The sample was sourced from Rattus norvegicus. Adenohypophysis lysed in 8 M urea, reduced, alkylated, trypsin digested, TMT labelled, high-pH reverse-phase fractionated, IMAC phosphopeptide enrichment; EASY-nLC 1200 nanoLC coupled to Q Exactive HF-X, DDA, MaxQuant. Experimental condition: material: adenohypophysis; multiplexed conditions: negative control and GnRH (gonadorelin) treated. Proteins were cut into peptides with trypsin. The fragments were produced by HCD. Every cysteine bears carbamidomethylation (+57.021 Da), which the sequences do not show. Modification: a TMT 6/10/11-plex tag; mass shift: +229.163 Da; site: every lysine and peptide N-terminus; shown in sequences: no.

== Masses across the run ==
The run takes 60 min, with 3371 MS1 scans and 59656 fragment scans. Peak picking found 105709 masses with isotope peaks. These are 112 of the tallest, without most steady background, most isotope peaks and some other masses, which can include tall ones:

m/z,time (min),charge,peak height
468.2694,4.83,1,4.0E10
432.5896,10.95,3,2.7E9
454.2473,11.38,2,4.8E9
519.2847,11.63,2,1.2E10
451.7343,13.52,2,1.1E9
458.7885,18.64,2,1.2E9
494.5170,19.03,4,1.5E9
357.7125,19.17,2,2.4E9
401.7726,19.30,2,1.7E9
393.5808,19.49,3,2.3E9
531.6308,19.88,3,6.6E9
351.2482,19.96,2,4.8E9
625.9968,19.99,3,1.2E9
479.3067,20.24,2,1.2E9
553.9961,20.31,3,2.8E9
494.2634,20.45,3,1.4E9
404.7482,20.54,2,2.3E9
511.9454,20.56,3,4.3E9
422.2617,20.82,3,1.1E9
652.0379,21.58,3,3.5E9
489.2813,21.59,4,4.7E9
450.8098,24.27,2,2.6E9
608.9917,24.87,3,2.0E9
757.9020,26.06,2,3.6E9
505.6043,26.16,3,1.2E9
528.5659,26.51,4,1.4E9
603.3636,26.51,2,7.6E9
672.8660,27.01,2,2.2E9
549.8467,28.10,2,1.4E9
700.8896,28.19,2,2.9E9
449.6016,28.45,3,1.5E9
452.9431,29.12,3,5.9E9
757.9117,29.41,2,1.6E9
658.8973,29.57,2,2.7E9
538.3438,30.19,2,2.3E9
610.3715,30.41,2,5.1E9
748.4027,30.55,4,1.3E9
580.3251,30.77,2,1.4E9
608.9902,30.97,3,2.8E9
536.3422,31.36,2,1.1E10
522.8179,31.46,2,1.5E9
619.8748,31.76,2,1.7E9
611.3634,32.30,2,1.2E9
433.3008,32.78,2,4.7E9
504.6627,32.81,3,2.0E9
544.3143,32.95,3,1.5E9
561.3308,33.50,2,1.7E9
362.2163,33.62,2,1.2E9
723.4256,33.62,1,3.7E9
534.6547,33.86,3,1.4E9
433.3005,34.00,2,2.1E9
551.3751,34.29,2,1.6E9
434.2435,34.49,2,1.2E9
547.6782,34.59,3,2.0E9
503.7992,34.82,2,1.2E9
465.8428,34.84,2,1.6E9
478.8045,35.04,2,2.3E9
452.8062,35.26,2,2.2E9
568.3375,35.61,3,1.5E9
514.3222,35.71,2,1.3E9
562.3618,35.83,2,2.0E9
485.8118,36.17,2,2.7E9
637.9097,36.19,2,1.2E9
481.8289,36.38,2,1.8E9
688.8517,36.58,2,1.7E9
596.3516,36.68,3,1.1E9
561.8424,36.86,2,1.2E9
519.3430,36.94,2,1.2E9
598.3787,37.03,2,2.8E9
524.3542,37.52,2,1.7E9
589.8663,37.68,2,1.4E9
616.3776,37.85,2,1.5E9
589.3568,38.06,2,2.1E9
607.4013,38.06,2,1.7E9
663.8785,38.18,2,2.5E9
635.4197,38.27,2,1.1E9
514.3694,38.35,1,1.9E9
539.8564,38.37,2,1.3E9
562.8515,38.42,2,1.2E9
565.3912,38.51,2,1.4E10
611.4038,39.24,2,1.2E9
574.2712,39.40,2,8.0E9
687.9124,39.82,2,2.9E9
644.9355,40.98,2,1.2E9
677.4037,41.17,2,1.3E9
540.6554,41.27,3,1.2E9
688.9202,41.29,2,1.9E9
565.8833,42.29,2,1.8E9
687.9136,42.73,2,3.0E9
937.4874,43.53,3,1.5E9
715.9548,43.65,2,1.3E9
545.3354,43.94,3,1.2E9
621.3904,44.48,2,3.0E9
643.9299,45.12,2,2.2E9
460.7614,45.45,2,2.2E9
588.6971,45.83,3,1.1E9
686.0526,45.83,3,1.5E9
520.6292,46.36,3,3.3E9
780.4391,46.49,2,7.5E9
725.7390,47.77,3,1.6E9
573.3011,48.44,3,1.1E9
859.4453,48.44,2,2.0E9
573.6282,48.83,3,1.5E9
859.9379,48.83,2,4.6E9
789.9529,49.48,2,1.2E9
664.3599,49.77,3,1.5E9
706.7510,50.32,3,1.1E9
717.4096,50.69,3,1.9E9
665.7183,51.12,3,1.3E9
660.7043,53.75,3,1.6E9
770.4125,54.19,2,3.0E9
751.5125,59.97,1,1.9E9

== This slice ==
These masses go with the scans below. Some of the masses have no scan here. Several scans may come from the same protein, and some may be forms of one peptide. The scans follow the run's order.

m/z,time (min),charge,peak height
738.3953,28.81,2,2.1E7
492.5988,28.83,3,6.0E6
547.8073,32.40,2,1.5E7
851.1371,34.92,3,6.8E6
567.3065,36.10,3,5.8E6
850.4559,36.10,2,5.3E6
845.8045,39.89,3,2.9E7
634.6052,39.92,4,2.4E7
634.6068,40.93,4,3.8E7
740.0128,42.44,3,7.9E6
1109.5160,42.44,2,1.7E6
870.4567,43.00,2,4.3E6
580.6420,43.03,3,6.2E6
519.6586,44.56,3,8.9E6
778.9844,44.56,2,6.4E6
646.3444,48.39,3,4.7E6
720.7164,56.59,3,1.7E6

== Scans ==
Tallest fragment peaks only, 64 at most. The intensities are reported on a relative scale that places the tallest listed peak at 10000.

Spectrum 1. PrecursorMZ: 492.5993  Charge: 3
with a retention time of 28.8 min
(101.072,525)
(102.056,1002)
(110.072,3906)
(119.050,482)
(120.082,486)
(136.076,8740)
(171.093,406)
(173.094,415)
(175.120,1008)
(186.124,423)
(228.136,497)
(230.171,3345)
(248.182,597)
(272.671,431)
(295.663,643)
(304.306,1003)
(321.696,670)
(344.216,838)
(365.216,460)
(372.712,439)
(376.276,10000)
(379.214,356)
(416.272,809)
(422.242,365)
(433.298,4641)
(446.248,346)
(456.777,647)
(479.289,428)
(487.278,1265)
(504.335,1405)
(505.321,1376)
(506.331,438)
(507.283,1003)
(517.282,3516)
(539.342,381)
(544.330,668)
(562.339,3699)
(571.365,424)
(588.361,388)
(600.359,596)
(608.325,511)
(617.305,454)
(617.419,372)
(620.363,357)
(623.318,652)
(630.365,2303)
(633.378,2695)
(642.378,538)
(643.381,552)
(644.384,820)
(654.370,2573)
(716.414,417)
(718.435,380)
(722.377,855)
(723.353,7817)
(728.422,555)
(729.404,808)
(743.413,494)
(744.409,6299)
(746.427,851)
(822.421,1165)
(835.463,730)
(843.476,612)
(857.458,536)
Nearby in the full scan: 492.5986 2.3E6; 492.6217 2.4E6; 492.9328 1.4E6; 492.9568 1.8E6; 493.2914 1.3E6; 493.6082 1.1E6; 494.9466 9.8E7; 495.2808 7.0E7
Putative peptide: NYTDVYDK, high, 95%
Protein: Guanine deaminase (Gda, Q9WTT6)
Ion assignments: 376.276 y1 | 136.076 immonium Y | 723.353 b4 | 230.171 tag ion | 654.370 y3 | 822.421 b5 | 507.283 b2 | 344.216 b1 | 608.325 b3 | 479.289 a2
Probable second peptide in the scan: ESAINVAEGK/3 at m/z 492.62, with 433.298 y2 | 446.248 b2 | 517.282 b3 | 562.339 y3 | 630.365 b4 | 633.378 y4 | 744.409 b5 | 843.476 b6

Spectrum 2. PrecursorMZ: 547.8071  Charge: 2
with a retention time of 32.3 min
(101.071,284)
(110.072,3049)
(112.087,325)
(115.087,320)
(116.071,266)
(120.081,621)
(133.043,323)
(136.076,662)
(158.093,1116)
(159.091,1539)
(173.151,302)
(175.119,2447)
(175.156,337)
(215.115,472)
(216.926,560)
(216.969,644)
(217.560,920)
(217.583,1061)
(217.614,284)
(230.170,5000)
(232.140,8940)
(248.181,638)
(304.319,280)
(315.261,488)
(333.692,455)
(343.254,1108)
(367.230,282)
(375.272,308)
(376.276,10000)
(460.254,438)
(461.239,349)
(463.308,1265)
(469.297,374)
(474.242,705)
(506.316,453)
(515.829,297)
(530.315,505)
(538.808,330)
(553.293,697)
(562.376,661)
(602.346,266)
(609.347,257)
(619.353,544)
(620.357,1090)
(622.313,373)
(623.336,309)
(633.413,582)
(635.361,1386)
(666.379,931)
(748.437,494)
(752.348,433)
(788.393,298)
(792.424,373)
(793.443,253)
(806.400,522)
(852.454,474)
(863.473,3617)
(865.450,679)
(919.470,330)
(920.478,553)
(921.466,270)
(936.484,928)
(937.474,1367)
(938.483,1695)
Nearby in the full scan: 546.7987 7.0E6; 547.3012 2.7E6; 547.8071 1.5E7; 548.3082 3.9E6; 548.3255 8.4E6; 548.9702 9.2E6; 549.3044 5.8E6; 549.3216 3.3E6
Putative peptide: LYELDGR, very high, 98%
Protein: Ubiquitin carboxyl-terminal hydrolase isozyme L1 (Uchl1, Q00981) (or a close relative)
Ion assignments: 232.140 y2 | 230.170 tag ion | 863.473 b5 | 175.119 y1 | 635.361 b3 | 158.093 y1-NH3 | 343.254 b1 | 136.076 immonium Y | 920.478 b6 | 748.437 b4 | 315.261 a1 | 215.115 y2-NH3 | 506.316 b2 | 460.254 y4 | 752.348 y6 | 538.808 precursor-H2O^2 | 112.087 immonium R-NH3

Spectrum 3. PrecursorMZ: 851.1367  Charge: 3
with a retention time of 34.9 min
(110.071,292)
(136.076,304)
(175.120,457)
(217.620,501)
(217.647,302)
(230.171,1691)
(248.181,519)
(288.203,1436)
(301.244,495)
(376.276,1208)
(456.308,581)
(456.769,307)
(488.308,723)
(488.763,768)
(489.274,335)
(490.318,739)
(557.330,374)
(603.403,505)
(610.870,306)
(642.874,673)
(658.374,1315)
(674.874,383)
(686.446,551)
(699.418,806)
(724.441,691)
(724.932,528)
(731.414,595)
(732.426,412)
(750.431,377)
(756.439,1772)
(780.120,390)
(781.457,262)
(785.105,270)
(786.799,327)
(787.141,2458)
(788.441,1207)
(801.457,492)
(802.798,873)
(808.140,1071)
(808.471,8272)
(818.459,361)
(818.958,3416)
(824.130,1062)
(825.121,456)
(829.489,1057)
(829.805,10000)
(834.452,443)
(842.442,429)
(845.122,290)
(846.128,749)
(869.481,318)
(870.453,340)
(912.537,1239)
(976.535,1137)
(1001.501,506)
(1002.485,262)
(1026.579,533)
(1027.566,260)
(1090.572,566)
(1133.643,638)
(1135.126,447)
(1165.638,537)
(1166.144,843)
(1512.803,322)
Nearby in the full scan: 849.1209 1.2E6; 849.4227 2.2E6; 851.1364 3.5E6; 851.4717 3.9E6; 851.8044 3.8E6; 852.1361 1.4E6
Putative peptide: MQLKPM[Dioxidation]EINPEM[Oxidation]LNK, very low, 30% / M[Dioxidation]QLKPMEINPEM[Oxidation]LNK, very low, 10%
Protein: Ubiquitin carboxyl-terminal hydrolase isozyme L1 (Uchl1, Q00981), if the peptide is right
Ion assignments, taking the likeliest candidate: 829.805 precursor-CH4SO^3 | 230.171 tag ion | 912.537 y6-CH4SO | 376.276 y1 | 788.441 b9^2 | 976.535 y6 | 488.763 y6^2 | 490.318 y2 | 731.414 b8^2 | 1090.572 y7 | 1026.579 y7-CH4SO | 603.403 y3 | 732.426 y4-H2O | 674.874 b7^2 | 750.431 y4 | 489.274 b2 | 456.769 y6-CH4SO^2 | 845.122 precursor-H2O^3

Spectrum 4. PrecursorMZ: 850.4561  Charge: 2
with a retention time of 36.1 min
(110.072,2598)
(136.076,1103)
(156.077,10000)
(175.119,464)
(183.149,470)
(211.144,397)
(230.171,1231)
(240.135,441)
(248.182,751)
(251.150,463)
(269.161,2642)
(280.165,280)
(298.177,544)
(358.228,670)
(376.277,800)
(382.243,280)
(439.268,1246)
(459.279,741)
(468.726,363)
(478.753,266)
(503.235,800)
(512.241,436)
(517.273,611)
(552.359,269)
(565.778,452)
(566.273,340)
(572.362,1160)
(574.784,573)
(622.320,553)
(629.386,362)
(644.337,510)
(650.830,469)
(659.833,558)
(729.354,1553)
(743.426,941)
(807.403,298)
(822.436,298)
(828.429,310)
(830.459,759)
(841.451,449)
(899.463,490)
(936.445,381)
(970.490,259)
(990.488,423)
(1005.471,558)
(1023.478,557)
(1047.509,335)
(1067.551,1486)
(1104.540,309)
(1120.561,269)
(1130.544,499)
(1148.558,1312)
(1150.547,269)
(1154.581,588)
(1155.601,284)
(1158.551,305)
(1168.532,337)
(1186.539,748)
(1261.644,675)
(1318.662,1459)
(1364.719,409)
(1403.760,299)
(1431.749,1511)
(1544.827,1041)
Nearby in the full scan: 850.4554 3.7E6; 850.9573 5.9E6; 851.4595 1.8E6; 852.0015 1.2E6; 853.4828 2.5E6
Putative peptide: QTIGNSCGTIGLIH, very high, 99%
Protein: Ubiquitin carboxyl-terminal hydrolase isozyme L1 (Uchl1, Q00981)
Ion assignments: 156.077 y1 | 269.161 y2 | 110.072 immonium H | 1431.749 b12 | 1318.662 b11 | 1148.558 b9 | 439.268 y4 | 230.171 tag ion | 572.362 b3 | 1544.827 b13 | 743.426 b5 | 830.459 b6 | 459.279 b2 | 1261.644 b10 | 358.228 b1 | 1130.544 b9-H2O | 251.150 y2-H2O | 841.451 precursor-H2O^2 | 990.488 b7 | 629.386 b4 | 1047.509 b8 | 1403.760 a12 | 382.243 y3 | 1120.561 a9

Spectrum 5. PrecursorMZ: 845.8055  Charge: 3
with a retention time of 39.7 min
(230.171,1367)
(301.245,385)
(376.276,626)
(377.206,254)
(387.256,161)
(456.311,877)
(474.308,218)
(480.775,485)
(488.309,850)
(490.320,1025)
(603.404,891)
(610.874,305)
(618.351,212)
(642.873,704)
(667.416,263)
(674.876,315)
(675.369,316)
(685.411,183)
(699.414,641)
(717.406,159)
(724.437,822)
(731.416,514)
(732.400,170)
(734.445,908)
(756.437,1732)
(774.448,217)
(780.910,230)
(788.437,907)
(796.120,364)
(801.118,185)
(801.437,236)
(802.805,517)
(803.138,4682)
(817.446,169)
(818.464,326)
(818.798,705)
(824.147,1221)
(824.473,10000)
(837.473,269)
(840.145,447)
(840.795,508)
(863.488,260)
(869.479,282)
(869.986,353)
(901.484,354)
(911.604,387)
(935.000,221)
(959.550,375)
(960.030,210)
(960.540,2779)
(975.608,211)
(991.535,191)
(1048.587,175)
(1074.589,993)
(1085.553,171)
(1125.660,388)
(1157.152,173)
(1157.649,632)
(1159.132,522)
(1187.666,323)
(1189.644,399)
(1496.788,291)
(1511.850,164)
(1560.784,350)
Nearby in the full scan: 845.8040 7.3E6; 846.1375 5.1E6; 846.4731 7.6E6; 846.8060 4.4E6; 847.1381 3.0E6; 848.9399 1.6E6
Putative peptide: M[Oxidation]QLKPM[Oxidation]EINPEMLNK, very high, 99%
Protein: Ubiquitin carboxyl-terminal hydrolase isozyme L1 (Uchl1, Q00981)
Ion assignments: 824.473 precursor-CH4SO^3 | 960.540 y6 | 230.171 tag ion | 490.320 y2 | 1074.589 y7 | 734.445 y4 | 788.437 b9^2 | 603.404 y3 | 488.309 b4^2 | 376.276 y1 | 731.416 b8^2 | 480.775 y6^2 | 911.604 b4-CH4SO | 901.484 b11^2 | 1187.666 y8 | 674.876 b7^2 | 863.488 y5 | 377.206 b1 | 780.910 y11^2 | 618.351 b3 | 975.608 b4

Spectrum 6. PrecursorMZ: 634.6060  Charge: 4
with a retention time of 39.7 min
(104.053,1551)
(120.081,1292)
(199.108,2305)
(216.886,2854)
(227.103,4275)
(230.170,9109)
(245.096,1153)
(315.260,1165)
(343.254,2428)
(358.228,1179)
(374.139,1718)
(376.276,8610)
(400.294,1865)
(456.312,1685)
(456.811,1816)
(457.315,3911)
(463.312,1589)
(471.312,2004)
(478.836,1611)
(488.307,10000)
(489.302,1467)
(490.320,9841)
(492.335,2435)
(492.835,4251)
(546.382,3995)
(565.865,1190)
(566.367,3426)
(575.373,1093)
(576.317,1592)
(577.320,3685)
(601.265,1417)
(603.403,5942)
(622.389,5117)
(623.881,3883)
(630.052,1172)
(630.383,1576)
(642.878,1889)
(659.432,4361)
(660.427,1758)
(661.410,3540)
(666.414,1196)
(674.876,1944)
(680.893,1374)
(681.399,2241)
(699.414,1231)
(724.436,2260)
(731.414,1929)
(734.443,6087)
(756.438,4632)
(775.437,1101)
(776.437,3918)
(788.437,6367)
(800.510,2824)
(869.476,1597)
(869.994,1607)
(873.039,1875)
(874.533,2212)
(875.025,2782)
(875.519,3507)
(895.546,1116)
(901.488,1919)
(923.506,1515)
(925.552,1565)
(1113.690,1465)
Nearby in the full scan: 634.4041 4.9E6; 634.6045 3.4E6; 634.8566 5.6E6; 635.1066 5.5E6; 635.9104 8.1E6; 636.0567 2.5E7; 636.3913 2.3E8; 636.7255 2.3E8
Same neutral mass as scan 5, at another charge and at about the same time. Recurring here: that scan's b7^2, b8^2, b9^2, b11^2, y1, y2, y3 and y4.
Putative peptide: M[Oxidation]QLKPM[Oxidation]EINPEMLNK, very high, 99%
Protein: Ubiquitin carboxyl-terminal hydrolase isozyme L1 (Uchl1, Q00981)
Ion assignments: 488.307 b4^2 | 490.320 y2 | 230.170 tag ion | 376.276 y1 | 788.437 b9^2 | 734.443 y4 | 603.403 y3 | 674.876 b7^2 | 731.414 b8^2 | 901.488 b11^2 | 374.139 internal PM[Oxidation]E | 104.053 immonium M | 601.265 internal PM[Oxidation]EIN

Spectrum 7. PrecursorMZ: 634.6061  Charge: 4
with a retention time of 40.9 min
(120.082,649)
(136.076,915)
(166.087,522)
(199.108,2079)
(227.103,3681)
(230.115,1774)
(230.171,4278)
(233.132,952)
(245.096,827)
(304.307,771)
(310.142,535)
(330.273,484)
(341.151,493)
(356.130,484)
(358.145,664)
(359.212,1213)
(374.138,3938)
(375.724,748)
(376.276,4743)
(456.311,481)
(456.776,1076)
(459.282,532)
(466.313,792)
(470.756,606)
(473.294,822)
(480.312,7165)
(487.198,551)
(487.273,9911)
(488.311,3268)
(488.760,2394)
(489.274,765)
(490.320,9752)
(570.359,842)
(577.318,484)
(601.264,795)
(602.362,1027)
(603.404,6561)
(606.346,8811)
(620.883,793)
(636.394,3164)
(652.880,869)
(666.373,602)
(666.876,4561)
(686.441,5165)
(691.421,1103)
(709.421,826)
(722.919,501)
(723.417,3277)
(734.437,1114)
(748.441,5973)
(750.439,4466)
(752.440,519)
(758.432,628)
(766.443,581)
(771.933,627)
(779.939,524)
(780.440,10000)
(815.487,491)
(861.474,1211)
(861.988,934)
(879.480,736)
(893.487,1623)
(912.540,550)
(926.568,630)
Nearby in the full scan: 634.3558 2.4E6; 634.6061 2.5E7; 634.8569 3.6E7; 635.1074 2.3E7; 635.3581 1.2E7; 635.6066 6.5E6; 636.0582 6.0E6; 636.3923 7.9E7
Same precursor as scan 6. A modification may sit on another residue here, which would move the fragments between the two sites. The peaks in common include that scan's y1, y2 and y3.
Putative peptide: MQLKPM[Oxidation]EINPEM[Oxidation]LNK, moderate, 75% / M[Oxidation]QLKPMEINPEM[Oxidation]LNK, very low, 25%
Protein: Ubiquitin carboxyl-terminal hydrolase isozyme L1 (Uchl1, Q00981)
Ion assignments, taking the likeliest candidate: 780.440 b9^2 | 490.320 y2 | 480.312 b4^2 | 603.404 y3 | 686.441 y4-CH4SO | 376.276 y1 | 666.876 b7^2 | 750.439 y4 | 230.171 tag ion | 374.138 internal PM[Oxidation]E | 227.103 internal PE | 723.417 b8^2 | 199.108 internal PE-CO | 893.487 b11^2 | 861.474 y5-H2O | 245.096 internal PM[Oxidation] | 473.294 y2-NH3 | 601.264 internal PM[Oxidation]EIN | 489.274 b2 | 375.724 y4^2 | 879.480 y5 | 771.933 b9-NH3^2 | 912.540 y6-CH4SO | 815.487 y5-CH4SO | 356.130 internal PM[Oxidation]E-H2O

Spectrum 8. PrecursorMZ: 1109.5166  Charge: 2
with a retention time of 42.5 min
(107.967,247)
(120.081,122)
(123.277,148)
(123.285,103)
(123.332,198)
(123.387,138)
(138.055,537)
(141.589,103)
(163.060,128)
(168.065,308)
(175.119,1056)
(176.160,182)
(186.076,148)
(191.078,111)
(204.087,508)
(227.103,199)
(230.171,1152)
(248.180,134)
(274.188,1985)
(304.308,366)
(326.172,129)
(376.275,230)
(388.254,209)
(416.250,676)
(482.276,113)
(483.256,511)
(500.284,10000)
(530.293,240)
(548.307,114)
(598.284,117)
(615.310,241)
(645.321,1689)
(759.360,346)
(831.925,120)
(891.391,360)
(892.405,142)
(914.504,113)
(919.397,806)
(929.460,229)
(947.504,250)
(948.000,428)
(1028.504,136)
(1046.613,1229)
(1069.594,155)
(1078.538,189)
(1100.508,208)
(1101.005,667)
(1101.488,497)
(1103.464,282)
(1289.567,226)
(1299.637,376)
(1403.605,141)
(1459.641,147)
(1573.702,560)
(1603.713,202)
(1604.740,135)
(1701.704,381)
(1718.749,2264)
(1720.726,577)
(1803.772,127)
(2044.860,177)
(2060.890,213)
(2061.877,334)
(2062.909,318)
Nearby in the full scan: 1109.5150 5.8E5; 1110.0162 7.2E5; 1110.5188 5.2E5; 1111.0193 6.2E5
Putative peptide: WNDNCPSWNTVDPEVR, very high, 99%
Protein: Calpain-2 catalytic subunit (Capn2, Q07009)
Ion assignments: 500.284 y4 | 1718.749 b12 | 274.188 y2 | 645.321 b3 | 230.171 tag ion | 175.119 y1 | 919.397 b5 | 416.250 b1 | 1101.005 precursor-NH3^2 | 1573.702 y13 | 483.256 y4-NH3 | 1701.704 b12-NH3 | 1299.637 y11 | 759.360 b4 | 1103.464 b7 | 615.310 y5 | 530.293 b2 | 929.460 y8 | 1289.567 b8 | 388.254 a1 | 1100.508 precursor-H2O^2 | 1603.713 b11 | 227.103 internal PE | 1403.605 b9 | 326.172 internal PEV | 598.284 y5-NH3 | 482.276 y4-H2O

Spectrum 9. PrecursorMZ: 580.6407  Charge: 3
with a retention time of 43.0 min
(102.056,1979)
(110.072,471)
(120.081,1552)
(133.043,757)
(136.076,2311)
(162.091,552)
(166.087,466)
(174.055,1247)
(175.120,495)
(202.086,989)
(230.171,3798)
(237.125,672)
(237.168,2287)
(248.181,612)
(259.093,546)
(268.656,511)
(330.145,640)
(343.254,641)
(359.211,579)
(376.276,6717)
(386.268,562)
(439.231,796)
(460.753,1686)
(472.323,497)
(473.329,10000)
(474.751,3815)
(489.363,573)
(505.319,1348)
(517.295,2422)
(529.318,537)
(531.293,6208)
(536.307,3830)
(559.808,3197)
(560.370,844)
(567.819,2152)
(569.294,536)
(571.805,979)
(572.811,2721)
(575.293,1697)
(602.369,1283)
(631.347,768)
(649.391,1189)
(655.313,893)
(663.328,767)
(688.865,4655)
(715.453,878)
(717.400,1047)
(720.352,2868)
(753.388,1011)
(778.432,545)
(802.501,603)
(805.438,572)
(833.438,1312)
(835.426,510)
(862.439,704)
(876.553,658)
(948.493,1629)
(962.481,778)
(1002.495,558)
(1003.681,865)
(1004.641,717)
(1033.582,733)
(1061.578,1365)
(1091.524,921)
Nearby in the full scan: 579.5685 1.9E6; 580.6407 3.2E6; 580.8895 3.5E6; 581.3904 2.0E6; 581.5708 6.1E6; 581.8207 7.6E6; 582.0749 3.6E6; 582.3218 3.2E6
Putative peptide: GFNDGLEELCK, very high, 99%
Protein: Exocyst complex component 7 (Exoc7, O54922)
Ion assignments: 376.276 y1 | 536.307 y2 | 230.171 tag ion | 720.352 b5 | 102.056 immonium E | 120.081 immonium F | 833.438 b6 | 649.391 y3 | 1091.524 b8 | 962.481 b7 | 663.328 b4 | 133.043 immonium C(cam) | 805.438 a6 | 778.432 y4 | 268.656 y2^2

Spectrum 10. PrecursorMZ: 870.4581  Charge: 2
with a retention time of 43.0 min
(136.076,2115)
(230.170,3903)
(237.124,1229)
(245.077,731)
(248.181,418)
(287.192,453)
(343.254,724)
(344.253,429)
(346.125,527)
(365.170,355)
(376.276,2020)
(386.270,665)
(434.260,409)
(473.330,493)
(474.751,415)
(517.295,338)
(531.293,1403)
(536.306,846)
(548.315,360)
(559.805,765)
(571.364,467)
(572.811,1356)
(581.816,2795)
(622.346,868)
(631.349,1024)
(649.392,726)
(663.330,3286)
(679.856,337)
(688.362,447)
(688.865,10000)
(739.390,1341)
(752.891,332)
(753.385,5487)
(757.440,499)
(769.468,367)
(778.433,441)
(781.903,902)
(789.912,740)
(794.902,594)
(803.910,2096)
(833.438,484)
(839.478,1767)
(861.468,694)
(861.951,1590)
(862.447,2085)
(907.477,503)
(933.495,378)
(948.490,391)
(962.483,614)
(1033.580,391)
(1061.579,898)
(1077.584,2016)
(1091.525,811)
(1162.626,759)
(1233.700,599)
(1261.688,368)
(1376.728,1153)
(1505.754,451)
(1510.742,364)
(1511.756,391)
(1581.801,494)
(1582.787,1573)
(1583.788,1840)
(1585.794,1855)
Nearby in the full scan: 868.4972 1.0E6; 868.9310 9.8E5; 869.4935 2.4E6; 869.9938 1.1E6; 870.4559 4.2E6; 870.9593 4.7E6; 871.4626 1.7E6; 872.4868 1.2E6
Same neutral mass as scan 9, at another charge and at about the same time. Shared peaks include scan 9's b4, b6, b7, b8, y1, y2, y3 and y4.
Putative peptide: GFNDGLEELCK, very high, 99%
Protein: Exocyst complex component 7 (Exoc7, O54922)
Ion assignments: 230.170 tag ion | 663.330 b4 | 862.447 precursor-NH3^2 M+1 | 376.276 y1 | 1077.584 y7 | 861.951 precursor-NH3^2 | 536.306 y2 | 1091.525 b8 | 649.392 y3 | 962.483 b7 | 907.477 y5 | 833.438 b6 | 287.192 b1 | 778.433 y4 | 434.260 b2

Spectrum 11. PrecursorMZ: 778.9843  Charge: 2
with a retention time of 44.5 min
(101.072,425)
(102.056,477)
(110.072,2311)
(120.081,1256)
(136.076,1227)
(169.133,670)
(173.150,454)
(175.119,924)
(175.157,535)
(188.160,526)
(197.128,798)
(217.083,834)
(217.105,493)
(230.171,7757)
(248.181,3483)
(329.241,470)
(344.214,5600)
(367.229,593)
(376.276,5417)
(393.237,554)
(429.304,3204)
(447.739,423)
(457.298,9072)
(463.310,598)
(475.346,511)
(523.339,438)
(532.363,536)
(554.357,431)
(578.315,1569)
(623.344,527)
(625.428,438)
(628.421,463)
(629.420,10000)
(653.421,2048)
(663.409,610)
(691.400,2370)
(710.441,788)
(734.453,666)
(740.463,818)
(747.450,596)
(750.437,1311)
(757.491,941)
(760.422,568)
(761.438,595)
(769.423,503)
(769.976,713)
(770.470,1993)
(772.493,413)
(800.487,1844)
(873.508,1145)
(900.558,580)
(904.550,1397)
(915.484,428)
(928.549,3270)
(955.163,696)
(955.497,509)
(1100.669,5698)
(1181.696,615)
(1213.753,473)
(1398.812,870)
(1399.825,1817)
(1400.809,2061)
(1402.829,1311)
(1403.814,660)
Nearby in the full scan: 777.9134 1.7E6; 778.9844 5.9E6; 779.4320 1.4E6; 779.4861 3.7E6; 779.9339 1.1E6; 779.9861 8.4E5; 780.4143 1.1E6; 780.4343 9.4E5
Putative peptide: NLPVFQPGVK, very high, 99%
Protein: Exocyst complex component 7 (Exoc7, O54922)
Ion assignments: 629.420 y4 | 457.298 b2 | 230.171 tag ion | 1100.669 y8 | 344.214 b1 | 376.276 y1 | 928.549 b6 | 429.304 a2 | 653.421 b4 | 770.470 precursor-NH3^2 | 800.487 b5 | 904.550 y6 | 120.081 immonium F | 197.128 internal PV | 769.976 precursor-H2O^2 | 169.133 internal PV-CO | 1181.696 b9 | 900.558 a6 | 532.363 y3 | 475.346 y2 | 1213.753 y9 | 625.428 a4 | 554.357 b3 | 101.072 immonium Q | 772.493 a5

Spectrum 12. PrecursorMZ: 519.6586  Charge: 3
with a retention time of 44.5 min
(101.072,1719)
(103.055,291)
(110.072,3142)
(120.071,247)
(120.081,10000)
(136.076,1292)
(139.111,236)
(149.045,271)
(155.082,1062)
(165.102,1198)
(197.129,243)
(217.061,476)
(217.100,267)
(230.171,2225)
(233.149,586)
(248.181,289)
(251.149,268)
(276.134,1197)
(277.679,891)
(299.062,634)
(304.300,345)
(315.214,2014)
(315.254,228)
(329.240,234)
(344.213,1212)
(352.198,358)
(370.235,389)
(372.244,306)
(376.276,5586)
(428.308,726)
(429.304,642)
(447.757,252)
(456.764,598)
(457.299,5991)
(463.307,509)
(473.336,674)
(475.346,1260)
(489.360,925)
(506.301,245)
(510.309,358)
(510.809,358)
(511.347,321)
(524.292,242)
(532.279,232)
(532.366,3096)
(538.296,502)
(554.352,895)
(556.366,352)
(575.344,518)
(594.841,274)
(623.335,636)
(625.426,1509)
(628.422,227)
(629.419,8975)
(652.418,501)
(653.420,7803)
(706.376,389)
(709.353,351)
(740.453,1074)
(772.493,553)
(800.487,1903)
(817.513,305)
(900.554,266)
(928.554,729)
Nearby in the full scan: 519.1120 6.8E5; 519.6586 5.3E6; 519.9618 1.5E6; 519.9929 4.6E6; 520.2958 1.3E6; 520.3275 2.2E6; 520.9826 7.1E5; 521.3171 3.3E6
The same neutral mass as scan 11, at another charge and at about the same time. Shared peaks include that scan's b3, b4, b5, b6, y1, y2, y3 and y4.
Putative peptide: NLPVFQPGVK, very high, 99%
Protein: Exocyst complex component 7 (Exoc7, O54922)
Ion assignments: 120.081 immonium F | 629.419 y4 | 653.420 b4 | 457.299 b2 | 376.276 y1 | 532.366 y3 | 230.171 tag ion | 315.214 y4^2 | 800.487 b5 | 101.072 immonium Q | 625.426 a4 | 475.346 y2 | 344.213 b1 | 276.134 internal FQ | 740.453 y5-NH3 | 155.082 internal PG | 554.352 b3 | 928.554 b6 | 429.304 a2 | 772.493 a5 | 900.554 a6 | 197.129 internal PV

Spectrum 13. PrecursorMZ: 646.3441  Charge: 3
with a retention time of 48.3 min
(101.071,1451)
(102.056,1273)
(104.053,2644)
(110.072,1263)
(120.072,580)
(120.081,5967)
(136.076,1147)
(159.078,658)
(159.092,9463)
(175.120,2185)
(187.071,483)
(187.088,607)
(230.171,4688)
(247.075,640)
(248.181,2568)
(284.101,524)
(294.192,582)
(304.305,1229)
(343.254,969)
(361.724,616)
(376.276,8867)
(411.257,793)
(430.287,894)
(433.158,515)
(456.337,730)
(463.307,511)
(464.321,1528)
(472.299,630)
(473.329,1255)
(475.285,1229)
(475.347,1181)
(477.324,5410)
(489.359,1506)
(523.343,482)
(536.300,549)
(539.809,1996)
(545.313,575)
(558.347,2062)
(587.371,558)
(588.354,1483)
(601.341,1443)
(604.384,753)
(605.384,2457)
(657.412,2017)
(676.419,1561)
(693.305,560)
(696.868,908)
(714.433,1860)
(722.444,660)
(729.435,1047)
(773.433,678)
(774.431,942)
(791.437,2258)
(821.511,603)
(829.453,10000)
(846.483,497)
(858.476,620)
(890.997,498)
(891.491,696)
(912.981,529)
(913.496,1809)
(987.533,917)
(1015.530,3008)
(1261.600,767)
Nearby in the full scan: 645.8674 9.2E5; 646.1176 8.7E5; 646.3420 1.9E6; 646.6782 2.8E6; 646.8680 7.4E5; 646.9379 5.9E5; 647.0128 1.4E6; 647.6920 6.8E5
Putative peptide: LEELDWMDAQTK, very high, 99%
Protein: Endothelin-converting enzyme-like 1 (Ecel1, Q9JHL3)
Ion assignments: 829.453 b5 | 159.092 immonium W | 376.276 y1 | 477.324 y2 | 230.171 tag ion | 1015.530 b6 | 104.053 immonium M | 605.384 y3 | 714.433 b4 | 676.419 y4 | 588.354 y3-NH3 | 101.071 immonium Q | 601.341 b3 | 102.056 immonium E | 343.254 b1 | 987.533 a6 | 1261.600 b8 | 773.433 y5-H2O | 159.078 internal DA-CO | 247.075 internal MD | 472.299 b2 | 294.192 y3-H2O^2 | 587.371 y3-H2O | 433.158 internal DWM | 187.071 internal DA

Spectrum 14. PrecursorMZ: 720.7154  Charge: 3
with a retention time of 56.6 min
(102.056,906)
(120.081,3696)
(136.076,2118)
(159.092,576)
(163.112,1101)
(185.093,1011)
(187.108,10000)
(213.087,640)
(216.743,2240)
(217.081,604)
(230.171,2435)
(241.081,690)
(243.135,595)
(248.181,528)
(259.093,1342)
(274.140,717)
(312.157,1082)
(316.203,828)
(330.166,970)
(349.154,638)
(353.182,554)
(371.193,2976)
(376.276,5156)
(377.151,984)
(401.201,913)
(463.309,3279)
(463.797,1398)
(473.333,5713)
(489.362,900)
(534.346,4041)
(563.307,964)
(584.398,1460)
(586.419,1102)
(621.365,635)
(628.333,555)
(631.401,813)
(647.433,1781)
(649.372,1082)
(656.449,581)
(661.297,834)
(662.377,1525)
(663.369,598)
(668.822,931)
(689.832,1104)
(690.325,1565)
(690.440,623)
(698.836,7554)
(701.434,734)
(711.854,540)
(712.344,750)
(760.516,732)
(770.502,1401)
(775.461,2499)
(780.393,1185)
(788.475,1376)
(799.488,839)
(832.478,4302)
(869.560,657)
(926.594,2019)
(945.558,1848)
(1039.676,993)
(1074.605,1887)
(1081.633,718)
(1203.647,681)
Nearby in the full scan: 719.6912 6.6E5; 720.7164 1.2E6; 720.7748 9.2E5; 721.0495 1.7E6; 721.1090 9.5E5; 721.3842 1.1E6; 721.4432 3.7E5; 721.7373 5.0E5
Putative peptide: FADVLGLEEETLGSVPSPA, very high, 99%
Protein: Ubiquitin carboxyl-terminal hydrolase isozyme L1 (Uchl1, Q00981)
Ion assignments: 187.108 y2 | 832.478 b6 | 120.081 immonium F | 371.193 y4 | 775.461 b5 | 230.171 tag ion | 1074.605 b8 | 945.558 b7 | 662.377 b4 | 563.307 b3 | 401.201 internal ETLG | 102.056 immonium E | 274.140 y3 | 1203.647 b9 | 353.182 y4-H2O

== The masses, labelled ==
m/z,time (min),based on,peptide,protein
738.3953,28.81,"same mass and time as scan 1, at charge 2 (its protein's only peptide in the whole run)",NYTDVYDK,Gda (rests on one peptide)
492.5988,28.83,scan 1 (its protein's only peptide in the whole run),NYTDVYDK,Gda (rests on one peptide)
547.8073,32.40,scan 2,LYELDGR,Uchl1 (or a close relative)
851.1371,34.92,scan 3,MQLKPM[Dioxidation]EINPEM[Oxidation]LNK (only a guess),"Uchl1, if the peptide is right"
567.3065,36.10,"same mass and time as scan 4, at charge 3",QTIGNSCGTIGLIH,Uchl1
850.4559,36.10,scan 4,QTIGNSCGTIGLIH,Uchl1
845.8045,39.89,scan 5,M[Oxidation]QLKPM[Oxidation]EINPEMLNK,Uchl1
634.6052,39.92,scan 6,M[Oxidation]QLKPM[Oxidation]EINPEMLNK,Uchl1
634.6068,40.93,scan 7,MQLKPM[Oxidation]EINPEM[Oxidation]LNK (site uncertain),Uchl1
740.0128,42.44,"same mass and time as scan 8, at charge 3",WNDNCPSWNTVDPEVR,Capn2
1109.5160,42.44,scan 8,WNDNCPSWNTVDPEVR,Capn2
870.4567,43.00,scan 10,GFNDGLEELCK,Exoc7
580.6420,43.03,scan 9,GFNDGLEELCK,Exoc7
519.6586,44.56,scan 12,NLPVFQPGVK,Exoc7
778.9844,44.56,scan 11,NLPVFQPGVK,Exoc7
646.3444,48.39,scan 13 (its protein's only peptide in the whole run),LEELDWMDAQTK,Ecel1 (rests on one peptide)
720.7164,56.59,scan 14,FADVLGLEEETLGSVPSPA,Uchl1

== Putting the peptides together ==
- Scans 2, 4, 5, 6, 7 and 14: 4 peptides of Ubiquitin carboxyl-terminal hydrolase isozyme L1 (Uchl1, Q00981). These scans cover residues 1-15, 28-46, 84-97 and 172-178 of its 223 residues. 1 of the peptides could also come from a close relative. Scan 3 may belong here too.
- Scans 9, 10, 11 and 12: 2 peptides of Exocyst complex component 7 (Exoc7, O54922). These scans cover residues 552-561 and 576-586 of its 653 residues.